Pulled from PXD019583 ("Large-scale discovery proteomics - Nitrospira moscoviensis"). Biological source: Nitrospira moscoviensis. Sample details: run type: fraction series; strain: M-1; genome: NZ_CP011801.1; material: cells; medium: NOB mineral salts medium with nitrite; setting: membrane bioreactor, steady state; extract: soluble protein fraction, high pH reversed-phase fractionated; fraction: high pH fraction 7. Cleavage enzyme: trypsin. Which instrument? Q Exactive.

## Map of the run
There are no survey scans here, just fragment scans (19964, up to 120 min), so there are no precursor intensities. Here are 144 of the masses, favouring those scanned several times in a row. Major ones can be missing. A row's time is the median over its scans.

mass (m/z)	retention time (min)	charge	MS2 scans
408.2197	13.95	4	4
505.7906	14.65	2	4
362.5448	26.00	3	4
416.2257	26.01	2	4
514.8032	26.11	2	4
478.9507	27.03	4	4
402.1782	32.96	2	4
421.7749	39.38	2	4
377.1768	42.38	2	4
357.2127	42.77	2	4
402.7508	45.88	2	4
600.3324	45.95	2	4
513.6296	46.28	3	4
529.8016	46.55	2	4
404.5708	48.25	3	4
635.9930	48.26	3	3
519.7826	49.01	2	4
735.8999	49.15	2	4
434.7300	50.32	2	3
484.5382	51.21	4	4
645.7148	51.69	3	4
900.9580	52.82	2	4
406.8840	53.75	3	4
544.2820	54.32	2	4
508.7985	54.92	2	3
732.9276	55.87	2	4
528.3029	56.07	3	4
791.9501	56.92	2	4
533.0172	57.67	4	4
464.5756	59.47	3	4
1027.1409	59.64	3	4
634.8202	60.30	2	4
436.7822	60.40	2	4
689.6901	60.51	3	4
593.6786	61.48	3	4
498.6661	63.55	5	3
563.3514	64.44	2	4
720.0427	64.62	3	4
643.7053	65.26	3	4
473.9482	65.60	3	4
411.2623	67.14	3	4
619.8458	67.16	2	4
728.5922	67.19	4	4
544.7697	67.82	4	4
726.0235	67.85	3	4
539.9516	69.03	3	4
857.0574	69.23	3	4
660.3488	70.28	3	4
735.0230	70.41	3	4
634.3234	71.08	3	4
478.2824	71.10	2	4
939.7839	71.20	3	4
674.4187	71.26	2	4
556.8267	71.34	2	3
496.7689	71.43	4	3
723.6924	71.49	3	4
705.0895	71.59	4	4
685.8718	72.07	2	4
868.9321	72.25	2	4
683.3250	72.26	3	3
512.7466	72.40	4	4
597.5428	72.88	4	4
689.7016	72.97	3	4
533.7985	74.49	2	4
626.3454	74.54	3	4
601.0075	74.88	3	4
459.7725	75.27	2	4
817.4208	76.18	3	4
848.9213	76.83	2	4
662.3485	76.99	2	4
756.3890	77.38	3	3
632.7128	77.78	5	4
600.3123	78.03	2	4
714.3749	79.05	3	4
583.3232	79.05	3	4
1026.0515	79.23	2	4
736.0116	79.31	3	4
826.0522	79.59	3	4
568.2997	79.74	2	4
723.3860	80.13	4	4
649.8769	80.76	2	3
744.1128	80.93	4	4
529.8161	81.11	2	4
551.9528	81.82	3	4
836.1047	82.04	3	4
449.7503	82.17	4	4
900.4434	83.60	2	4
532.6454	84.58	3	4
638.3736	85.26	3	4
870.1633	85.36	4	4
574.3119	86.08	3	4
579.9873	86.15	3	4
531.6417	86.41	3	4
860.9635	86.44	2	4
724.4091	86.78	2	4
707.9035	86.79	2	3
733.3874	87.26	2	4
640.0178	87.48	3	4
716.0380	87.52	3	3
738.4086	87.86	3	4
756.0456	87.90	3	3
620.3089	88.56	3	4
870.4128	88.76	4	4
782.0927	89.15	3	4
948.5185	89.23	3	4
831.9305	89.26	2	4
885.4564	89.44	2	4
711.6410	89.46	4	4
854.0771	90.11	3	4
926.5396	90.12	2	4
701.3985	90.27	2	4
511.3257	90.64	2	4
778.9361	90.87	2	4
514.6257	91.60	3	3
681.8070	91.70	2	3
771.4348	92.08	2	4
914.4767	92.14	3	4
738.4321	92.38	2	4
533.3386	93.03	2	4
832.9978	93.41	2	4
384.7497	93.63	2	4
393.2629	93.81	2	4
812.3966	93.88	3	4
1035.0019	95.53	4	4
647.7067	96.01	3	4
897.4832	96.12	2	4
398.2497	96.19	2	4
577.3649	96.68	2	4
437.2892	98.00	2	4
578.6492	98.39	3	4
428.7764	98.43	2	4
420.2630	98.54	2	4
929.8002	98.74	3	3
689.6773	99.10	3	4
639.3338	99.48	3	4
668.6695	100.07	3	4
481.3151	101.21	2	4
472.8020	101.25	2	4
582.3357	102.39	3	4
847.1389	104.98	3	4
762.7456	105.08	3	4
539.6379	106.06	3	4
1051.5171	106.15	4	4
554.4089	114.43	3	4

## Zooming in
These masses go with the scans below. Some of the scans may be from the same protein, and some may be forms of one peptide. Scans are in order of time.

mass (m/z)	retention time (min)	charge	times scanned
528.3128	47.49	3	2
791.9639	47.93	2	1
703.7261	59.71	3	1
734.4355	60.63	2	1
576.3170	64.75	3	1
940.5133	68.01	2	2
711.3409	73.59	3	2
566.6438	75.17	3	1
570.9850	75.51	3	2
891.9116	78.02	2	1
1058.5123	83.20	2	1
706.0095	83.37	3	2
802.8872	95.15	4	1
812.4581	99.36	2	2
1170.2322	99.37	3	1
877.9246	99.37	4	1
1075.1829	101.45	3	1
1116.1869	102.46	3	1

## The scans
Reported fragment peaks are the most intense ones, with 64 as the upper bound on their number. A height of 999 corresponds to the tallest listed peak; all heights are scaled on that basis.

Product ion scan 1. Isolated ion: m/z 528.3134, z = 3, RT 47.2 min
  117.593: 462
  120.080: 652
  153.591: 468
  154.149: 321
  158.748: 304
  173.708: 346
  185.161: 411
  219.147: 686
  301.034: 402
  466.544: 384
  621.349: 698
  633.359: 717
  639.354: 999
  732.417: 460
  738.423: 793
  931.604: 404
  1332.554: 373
Match: GRGPVATVLVQSGTLK
How sure: fairly high
Other candidates: -
Assigned peaks:
639.354,b7+
738.423,b8+
633.359,y6+
621.349,b7-H2O+
732.417,y7+

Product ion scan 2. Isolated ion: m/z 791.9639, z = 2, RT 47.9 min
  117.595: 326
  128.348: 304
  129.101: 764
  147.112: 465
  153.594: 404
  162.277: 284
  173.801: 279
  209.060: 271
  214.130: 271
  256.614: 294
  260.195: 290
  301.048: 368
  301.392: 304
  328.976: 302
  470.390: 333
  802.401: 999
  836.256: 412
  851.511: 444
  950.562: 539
Match: GRGPVATVLVQSGTLK
How sure: fairly high
Other candidates: -
Assigned peaks:
129.101,y1-H2O+
950.562,b10+
147.112,y1+
851.511,b9+
260.195,y2+
214.130,b2+

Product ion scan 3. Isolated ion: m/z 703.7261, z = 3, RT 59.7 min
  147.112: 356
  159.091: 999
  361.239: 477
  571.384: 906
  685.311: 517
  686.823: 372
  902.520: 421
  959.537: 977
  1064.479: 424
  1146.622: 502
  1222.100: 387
Match: TKLGVHQSLWGTTEPLTLK
How sure: fairly high
Other candidates: -
Assigned peaks:
159.091,imm. W
959.537,y9+
571.384,y5+
361.239,y3+
902.520,y8+
147.112,y1+

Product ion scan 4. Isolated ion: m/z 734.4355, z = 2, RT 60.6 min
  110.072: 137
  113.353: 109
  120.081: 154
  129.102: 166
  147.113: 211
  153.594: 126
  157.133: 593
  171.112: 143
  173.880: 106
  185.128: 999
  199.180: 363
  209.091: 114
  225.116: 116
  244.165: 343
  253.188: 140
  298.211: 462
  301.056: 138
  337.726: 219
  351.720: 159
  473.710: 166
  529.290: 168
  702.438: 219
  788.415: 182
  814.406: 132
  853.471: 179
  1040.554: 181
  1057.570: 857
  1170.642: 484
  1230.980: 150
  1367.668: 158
Match: AIIIGFNIRPEPK
How sure: fairly high
Other candidates: -
Assigned peaks:
185.128,b2+
1057.570,y9+
157.133,a2+
298.211,b3+
244.165,y2+
147.113,y1+
1040.554,y9-NH3+
529.290,y9++
129.102,y1-H2O+
120.081,imm. F
171.112,int IG

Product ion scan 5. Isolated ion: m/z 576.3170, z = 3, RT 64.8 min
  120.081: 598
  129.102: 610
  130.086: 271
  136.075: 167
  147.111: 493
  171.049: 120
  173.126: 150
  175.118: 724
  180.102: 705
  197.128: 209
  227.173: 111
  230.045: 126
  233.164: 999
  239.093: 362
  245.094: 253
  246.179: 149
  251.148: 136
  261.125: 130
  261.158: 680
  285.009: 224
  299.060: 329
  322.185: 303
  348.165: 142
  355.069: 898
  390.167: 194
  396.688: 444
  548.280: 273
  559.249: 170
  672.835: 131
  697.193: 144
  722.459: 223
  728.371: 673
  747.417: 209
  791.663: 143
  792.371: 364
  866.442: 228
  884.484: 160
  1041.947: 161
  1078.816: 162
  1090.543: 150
Match: IM[+15.9949]ELLNLHTTADLVK
How sure: fairly high
Other candidates: -
Assigned peaks:
129.102,y1-H2O+
147.111,y1+
130.086,y1-NH3+
747.417,y7+
197.128,b2-CH4SO+
390.167,b3+
884.484,y8+
246.179,y2+
261.125,b2+

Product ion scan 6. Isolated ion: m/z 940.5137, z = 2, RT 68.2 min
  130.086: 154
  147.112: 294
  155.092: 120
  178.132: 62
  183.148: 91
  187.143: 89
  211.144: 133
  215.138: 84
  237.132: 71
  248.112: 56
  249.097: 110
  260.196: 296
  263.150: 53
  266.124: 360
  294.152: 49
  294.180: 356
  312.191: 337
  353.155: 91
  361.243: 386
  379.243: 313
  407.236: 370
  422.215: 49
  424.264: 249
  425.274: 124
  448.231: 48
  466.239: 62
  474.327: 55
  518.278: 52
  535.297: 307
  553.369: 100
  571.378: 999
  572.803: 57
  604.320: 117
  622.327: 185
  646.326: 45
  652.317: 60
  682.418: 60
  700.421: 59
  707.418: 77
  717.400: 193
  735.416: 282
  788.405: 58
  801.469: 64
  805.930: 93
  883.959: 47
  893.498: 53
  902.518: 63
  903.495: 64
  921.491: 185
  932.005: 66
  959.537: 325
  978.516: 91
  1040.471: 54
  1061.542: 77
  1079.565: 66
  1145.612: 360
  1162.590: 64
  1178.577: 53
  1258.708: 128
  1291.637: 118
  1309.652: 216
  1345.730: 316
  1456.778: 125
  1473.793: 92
Against scan 3, this peptide measures about 229.14 Da lighter. The peaks in common include that scan's y1+, y3+, y5+, y8+ and y9+.
Match: LGVHQSLWGTTEPLTLK
How sure: high
Other candidates: -
Assigned peaks:
571.378,y5+
361.243,y3+
407.236,b4+
266.124,int HQ
1145.612,y10+
294.180,int PLT-H2O
312.191,int PLT
959.537,y9+
1345.730,y12+
379.243,a4+
535.297,b5+
260.196,y2+
147.112,y1+
735.416,b7+
1309.652,b12+
717.400,b7-H2O+
622.327,b6+
921.491,b8+
130.086,y1-NH3+
211.144,int PL
1258.708,y11+
1456.778,y13-NH3+
425.274,int PLTL
1291.637,b12-H2O+
604.320,b6-H2O+
553.369,y5-H2O+
805.930,y14++
1473.793,y13+
183.148,int PL-CO
353.155,int HQS
978.516,b9+
187.143,int LT-CO
215.138,int LT
707.418,a7+
1061.542,b10-H2O+
237.132,int VH
932.005,precursor-NH3++
1079.565,b10+
801.469,y7+
1162.590,b11-H2O+
902.518,y8+
466.239,int HQSL
682.418,y6-H2O+
700.421,y6+
474.327,y4+
893.498,a8+
518.278,b5-NH3+
422.215,int GVHQ
883.959,y16++
646.326,b12-H2O++

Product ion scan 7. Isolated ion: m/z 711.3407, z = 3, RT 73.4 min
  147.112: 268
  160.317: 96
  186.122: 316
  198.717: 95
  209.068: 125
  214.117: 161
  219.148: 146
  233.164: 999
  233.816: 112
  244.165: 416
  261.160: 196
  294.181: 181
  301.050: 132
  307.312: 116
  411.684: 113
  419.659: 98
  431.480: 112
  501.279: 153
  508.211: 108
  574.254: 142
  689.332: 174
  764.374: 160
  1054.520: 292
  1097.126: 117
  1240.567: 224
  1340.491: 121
Match: FIFVTM[+15.9949]HADPSYVNEAFK
How sure: fairly high
Other candidates: -
Assigned peaks:
233.164,a2+
186.122,int VN-CO
1054.520,y9+
147.112,y1+
1240.567,y11+
261.160,b2+
294.181,y2+
689.332,y12++
214.117,int VN

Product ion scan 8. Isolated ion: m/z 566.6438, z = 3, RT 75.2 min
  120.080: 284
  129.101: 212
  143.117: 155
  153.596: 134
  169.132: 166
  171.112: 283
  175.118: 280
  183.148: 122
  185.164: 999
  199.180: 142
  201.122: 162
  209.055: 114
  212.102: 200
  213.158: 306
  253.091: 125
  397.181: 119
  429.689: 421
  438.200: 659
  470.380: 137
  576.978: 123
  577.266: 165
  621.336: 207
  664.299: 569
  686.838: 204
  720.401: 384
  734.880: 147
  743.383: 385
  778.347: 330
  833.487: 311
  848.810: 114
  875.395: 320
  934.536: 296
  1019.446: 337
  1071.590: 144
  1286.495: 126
Match: VLLADDHTLVLEGFR
How sure: high
Other candidates: -
Assigned peaks:
185.164,a2+
743.383,y13++
720.401,y6+
833.487,y7+
213.158,b2+
934.536,y8+
120.080,imm. F
175.118,y1+
621.336,y5+
686.838,y12++
734.880,y13-NH3++
1071.590,y9+
253.091,int DH

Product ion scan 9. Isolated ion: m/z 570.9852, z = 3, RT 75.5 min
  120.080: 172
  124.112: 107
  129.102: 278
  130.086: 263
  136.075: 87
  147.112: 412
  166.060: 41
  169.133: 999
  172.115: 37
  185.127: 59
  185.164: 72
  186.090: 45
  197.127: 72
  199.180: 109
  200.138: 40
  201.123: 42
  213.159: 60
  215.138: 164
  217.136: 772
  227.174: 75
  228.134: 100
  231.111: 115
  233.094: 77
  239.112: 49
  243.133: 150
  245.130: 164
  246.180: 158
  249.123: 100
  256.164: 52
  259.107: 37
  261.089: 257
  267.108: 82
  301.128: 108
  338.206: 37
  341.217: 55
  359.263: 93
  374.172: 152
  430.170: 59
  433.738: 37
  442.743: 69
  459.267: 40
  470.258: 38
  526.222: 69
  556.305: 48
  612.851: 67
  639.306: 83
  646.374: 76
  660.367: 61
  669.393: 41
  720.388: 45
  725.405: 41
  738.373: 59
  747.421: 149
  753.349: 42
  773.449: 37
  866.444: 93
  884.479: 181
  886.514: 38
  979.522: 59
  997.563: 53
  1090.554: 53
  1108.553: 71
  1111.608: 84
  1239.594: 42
Against scan 5, the neutral mass is about 16.00 Da lighter. Recurring here: that scan's y1+, y2+, y7+ and y8+. Moved by the same mass: that scan's b2+ to 245.130, b3+ to 374.172.
Match: IMELLNLHTTADLVK
How sure: high
Other candidates: -
Assigned peaks:
217.136,a2+
147.112,y1+
129.102,y1-H2O+
130.086,y1-NH3+
884.479,y8+
245.130,b2+
246.180,y2+
374.172,b3+
747.421,y7+
359.263,y3+
1111.608,y10+
646.374,y6+
442.743,y8++
612.851,y11++
341.217,int LLN
997.563,y9+
556.305,y10++
669.393,y12++
470.258,int ELLN
433.738,y8-H2O++

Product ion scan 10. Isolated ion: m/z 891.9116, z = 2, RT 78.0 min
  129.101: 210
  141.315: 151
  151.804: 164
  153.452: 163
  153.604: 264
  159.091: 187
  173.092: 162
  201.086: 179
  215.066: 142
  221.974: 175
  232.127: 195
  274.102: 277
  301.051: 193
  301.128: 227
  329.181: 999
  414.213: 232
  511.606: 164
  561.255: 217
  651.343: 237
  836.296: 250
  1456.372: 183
Match: none found

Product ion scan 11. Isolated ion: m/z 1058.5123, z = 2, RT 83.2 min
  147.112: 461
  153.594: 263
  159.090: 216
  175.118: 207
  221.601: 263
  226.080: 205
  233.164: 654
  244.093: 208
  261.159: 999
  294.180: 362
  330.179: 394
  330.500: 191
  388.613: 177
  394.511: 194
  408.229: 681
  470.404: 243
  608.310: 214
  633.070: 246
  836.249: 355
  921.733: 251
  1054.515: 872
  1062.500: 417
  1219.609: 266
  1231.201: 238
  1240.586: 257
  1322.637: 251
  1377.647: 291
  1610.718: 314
Against scan 7, this peptide measures about 15.99 Da lighter. The peaks in common include that scan's b2+, y1+, y2+, y9+ and y11+.
Match: FIFVTMHADPSYVNEAFK
How sure: fairly high
Other candidates: -
Assigned peaks:
261.159,b2+
1054.515,y9+
408.229,b3+
233.164,a2+
147.112,y1+
1062.500,b9+
294.180,y2+
1377.647,y12+
1240.586,y11+
608.310,y5+
244.093,int NE
226.080,int NE-H2O

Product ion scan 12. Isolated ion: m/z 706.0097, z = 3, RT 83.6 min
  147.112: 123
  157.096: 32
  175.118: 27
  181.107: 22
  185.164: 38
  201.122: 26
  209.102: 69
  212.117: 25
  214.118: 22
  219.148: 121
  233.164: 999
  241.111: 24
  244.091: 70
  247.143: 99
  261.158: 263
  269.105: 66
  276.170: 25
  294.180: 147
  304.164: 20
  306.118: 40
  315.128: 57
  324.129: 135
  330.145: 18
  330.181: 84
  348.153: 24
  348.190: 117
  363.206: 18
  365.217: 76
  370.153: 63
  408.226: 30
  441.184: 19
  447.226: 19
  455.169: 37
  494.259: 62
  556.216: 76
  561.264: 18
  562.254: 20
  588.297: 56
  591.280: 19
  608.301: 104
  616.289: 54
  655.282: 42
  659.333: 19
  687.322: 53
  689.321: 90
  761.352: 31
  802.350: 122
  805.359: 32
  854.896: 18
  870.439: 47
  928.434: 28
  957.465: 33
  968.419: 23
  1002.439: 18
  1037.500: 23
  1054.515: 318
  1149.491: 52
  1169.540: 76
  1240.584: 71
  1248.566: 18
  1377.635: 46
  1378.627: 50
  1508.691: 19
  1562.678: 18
Same neutral mass as scan 11, at another charge and at about the same time. Shared peaks include that scan's b2+, b3+, y1+, y2+, y5+, y9+, y11+ and y12+.
Match: FIFVTMHADPSYVNEAFK
How sure: high
Other candidates: -
Assigned peaks:
233.164,a2+
1054.515,y9+
261.158,b2+
294.180,y2+
324.129,int HAD
147.112,y1+
219.148,int FV-CO
348.190,y3-NH3+
608.301,y5+
247.143,int FV
689.321,y12++
365.217,y3+
1169.540,y10+
1240.584,y11+
244.091,int NE
209.102,int HA
269.105,int MH
370.153,int TMH
494.259,y4+
315.128,int NEA
1378.627,y12+ isotope
870.439,y7+
1377.635,y12+
455.169,int MHAD
957.465,y8+
805.359,y14++
408.226,b3+
928.434,y16++
201.122,int VT
276.170,y2-H2O+
348.153,int PSY
241.111,int MH-CO
181.107,int HA-CO
214.118,int VN
591.280,y5-NH3+
854.896,y15++
330.145,int PSY-H2O
561.264,int PSYVN

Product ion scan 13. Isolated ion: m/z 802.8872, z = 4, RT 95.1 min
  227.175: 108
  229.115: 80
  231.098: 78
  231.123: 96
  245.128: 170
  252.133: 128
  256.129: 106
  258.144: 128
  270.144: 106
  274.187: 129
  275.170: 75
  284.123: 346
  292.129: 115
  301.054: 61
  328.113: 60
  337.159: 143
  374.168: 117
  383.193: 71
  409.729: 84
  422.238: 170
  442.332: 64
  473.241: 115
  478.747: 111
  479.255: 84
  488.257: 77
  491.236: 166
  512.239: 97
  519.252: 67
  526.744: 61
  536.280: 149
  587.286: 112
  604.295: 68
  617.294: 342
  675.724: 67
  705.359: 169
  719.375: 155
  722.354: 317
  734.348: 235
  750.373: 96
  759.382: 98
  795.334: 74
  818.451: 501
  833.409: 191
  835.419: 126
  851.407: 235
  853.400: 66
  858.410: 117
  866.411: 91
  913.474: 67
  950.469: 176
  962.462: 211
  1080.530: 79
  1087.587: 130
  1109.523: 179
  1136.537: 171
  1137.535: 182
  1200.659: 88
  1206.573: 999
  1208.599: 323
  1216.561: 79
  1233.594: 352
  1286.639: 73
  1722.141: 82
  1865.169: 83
Match: GADKHPLYQYLTEQSPFPGEVEWNFQK
How sure: fairly high
Other candidates: -
Assigned peaks:
1233.594,y10+
284.123,int PGE
617.294,y10++
722.354,y5+
851.407,y6+
833.409,y6-H2O+
1137.535,y9+ isotope
950.469,y7+
1136.537,y9+
422.238,y3+
491.236,b5-H2O+
719.375,b7+
536.280,y4+
258.144,y2-NH3+
587.286,b10++
750.373,b13-NH3++
866.411,b15++
1216.561,y10-NH3+
275.170,y2+
1286.639,b11+
383.193,int PGEV
519.252,y4-NH3+

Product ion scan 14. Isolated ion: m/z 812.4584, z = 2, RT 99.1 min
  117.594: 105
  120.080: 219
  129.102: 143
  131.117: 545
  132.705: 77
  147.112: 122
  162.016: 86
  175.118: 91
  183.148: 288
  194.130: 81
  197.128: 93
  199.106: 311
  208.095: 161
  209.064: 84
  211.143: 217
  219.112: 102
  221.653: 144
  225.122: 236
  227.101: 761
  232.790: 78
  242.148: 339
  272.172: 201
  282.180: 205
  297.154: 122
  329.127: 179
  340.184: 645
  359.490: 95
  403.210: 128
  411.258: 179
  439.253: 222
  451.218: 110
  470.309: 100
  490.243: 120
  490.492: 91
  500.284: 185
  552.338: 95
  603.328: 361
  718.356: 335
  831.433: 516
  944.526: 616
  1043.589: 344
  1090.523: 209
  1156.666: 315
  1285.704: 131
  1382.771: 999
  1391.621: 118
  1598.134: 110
Match: LQPELVLLDISMPR
How sure: high
Other candidates: -
Assigned peaks:
1382.771,y12+
227.101,int PE
340.184,int PEL
944.526,y8+
831.433,y7+
603.328,y5+
1043.589,y9+
242.148,b2+
718.356,y6+
1156.666,y10+
199.106,int PE-CO
225.122,b2-NH3+
439.253,int PELV
272.172,y2+
1285.704,y11+
403.210,y3+
490.243,y4+
451.218,b4-NH3+
552.338,int PELVL
175.118,y1+

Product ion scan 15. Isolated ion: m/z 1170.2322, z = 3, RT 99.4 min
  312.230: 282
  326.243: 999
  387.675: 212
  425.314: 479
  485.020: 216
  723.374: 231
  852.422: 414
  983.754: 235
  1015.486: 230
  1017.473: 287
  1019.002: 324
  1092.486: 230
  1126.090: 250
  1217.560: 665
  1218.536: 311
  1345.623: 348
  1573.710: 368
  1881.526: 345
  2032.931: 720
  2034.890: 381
Match: VLLVVNTASFC[+57.0215]GNTPQYADLQAMYEQYKER
How sure: fairly high
Other candidates: -
Assigned peaks:
326.243,b3+
2032.931,y16+
1217.560,y9+
425.314,b4+
852.422,y6+
1573.710,y12+
1345.623,y10+
312.230,int LVV
723.374,y5+
1015.486,y7+

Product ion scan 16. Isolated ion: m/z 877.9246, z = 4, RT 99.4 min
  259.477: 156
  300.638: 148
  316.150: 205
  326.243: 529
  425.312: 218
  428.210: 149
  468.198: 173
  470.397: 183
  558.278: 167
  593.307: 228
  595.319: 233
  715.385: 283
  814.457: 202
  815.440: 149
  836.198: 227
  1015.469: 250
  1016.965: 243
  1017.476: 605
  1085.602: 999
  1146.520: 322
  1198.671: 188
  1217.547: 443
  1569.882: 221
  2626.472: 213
Same neutral mass as scan 15, in a different charge state and at about the same time. Recurring here: that scan's b3+, b4+, y7+ and y9+.
Match: VLLVVNTASFC[+57.0215]GNTPQYADLQAMYEQYKER
How sure: low
Other candidates: -
Assigned peaks:
326.243,b3+
1217.547,y9+
1146.520,y8+
1015.469,y7+
1016.965,y16++
595.319,y4+
425.312,b4+
428.210,int ADLQ

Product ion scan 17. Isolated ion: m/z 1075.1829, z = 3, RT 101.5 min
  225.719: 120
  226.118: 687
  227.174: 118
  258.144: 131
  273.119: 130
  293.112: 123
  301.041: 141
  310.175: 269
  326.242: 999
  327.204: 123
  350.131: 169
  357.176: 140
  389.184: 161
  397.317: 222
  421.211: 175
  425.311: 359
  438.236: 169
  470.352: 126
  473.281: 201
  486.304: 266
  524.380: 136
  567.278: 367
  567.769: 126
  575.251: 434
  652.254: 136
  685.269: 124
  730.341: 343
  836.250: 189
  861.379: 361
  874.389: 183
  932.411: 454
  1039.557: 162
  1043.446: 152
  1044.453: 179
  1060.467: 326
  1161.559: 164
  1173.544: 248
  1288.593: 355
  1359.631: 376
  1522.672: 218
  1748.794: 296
Compared with scan 15, the neutral mass is about 285.15 Da lighter. Shared peaks include scan 15's b3+ and b4+. Moved by the same mass: that scan's y5+ to 438.236 (y3+ here), y6+ to 567.278 (y4+ here), y7+ to 730.341 (y5+ here), y9+ to 932.411 (y7+ here), y10+ to 1060.467 (y8+ here).
Match: VLLVVNTASFC[+57.0215]GNTPQYADLQAMYEQYK
How sure: high
Other candidates: -
Assigned peaks:
326.242,b3+
226.118,int PQ
932.411,y7+
1359.631,y11+
567.278,y4+
861.379,y6+
425.311,b4+
1288.593,y10+
730.341,y5+
1060.467,y8+
310.175,y2+
1173.544,y9+
397.317,a4+
1522.672,y12+
874.389,y14++
1044.453,y8-NH3+ isotope
421.211,y3-NH3+
350.131,int YAD
438.236,y3+
389.184,int PQY
1043.446,y8-NH3+
357.176,int DLQ
524.380,b5+
273.119,int GNT
293.112,int YE
227.174,int LL

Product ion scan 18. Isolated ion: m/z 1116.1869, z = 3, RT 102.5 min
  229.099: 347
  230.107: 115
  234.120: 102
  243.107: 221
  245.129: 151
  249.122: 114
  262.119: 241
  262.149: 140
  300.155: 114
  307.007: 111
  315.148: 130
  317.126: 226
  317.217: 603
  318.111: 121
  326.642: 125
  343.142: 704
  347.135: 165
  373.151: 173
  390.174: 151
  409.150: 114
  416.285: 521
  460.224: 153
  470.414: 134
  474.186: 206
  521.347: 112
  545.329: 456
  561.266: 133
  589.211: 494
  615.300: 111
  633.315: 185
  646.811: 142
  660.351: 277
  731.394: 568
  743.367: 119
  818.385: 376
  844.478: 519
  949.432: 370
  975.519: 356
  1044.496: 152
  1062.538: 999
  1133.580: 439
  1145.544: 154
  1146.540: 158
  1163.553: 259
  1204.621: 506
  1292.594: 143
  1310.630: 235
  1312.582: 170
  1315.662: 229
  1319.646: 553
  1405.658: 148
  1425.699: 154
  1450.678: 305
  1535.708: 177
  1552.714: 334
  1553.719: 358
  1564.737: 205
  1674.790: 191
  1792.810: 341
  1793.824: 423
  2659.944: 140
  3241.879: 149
Match: KLMEMGQMLTFNQPMNMDAASMIADEVGIK selected as M+2
How sure: fairly high
Other candidates: -
Assigned peaks:
1062.538,y10+
343.142,int PMN
317.217,y3+
731.394,y7+
1319.646,y13+
416.285,y4+
844.478,y8+
1204.621,y12+
589.211,int PMNMD
545.329,y5+
1133.580,y11+
1793.824,y17+ isotope
818.385,b7+
949.432,b8+
1553.719,b13+ isotope
975.519,y9+
229.099,int PM
1792.810,y17+
1552.714,b13+
1450.678,y14+
660.351,y6+
1163.553,b10+
262.119,int FN
1310.630,b11+
317.126,int MGQ
243.107,int NQ
474.186,int PMNM
1564.737,y15+
633.315,b5+
1535.708,b13-NH3+
1146.540,b10-NH3+
1145.544,b10-H2O+
1044.496,b9-H2O+
390.174,int FNQ
245.129,int LM
1292.594,b11-H2O+
646.811,b11-H2O++
318.111,int EMG
300.155,int IAD
249.122,int TF
615.300,b5-H2O+

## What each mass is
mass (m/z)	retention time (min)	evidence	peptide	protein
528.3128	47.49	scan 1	GRGPVATVLVQSGTLK	infB
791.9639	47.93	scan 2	GRGPVATVLVQSGTLK	infB
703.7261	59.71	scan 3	TKLGVHQSLWGTTEPLTLK	Lipoprotein (A0A0K2GAH5)
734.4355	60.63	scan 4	AIIIGFNIRPEPK	infB
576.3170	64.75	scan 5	IM[+15.9949]ELLNLHTTADLVK	Response regulator, LuxR family (A0A0K2GIJ7)
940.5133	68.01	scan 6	LGVHQSLWGTTEPLTLK	Lipoprotein (A0A0K2GAH5)
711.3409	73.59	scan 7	FIFVTM[+15.9949]HADPSYVNEAFK	Response regulator, LuxR family (A0A0K2GIJ7)
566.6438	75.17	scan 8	VLLADDHTLVLEGFR	Response regulator, LuxR family (A0A0K2GIJ7)
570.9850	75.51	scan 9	IMELLNLHTTADLVK	Response regulator, LuxR family (A0A0K2GIJ7)
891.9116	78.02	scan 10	unassigned	-
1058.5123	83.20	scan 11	FIFVTMHADPSYVNEAFK	Response regulator, LuxR family (A0A0K2GIJ7)
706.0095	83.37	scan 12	FIFVTMHADPSYVNEAFK	Response regulator, LuxR family (A0A0K2GIJ7)
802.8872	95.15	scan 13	GADKHPLYQYLTEQSPFPGEVEWNFQK	gpo
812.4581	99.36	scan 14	LQPELVLLDISMPR	Response regulator, LuxR family (A0A0K2GIJ7)
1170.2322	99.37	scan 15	VLLVVNTASFC[+57.0215]GNTPQYADLQAMYEQYKER	gpo
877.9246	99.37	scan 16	VLLVVNTASFC[+57.0215]GNTPQYADLQAMYEQYKER (uncertain)	gpo, if the peptide is right
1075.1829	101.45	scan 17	VLLVVNTASFC[+57.0215]GNTPQYADLQAMYEQYK	gpo
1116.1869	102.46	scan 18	KLMEMGQMLTFNQPMNMDAASMIADEVGIK selected as M+2	infB

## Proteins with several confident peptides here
- Scans 1, 2, 4 and 18: 3 peptides of Translation initiation factor IF-2 (infB, A0A0K2GJQ7). These scans cover residues 281-310, 525-540 and 689-701 of its 838 residues.
- Scans 3 and 6: 2 peptides of Lipoprotein (NITMOv2_1176, A0A0K2GAH5). These scans cover residues 63-81 of its 207 residues.
- Scans 5, 7, 8, 9, 11, 12 and 14: 4 peptides of Response regulator, LuxR family (NITMOv2_4038, A0A0K2GIJ7). These scans cover residues 6-20, 46-59, 78-95 and 189-203 of its 214 residues.
- Scans 13, 15 and 17: 3 peptides of Glutathione peroxidase (gpo, A0A0K2GAD2). These scans cover residues 61-90 and 135-161 of its 196 residues. Scan 16 may belong here too.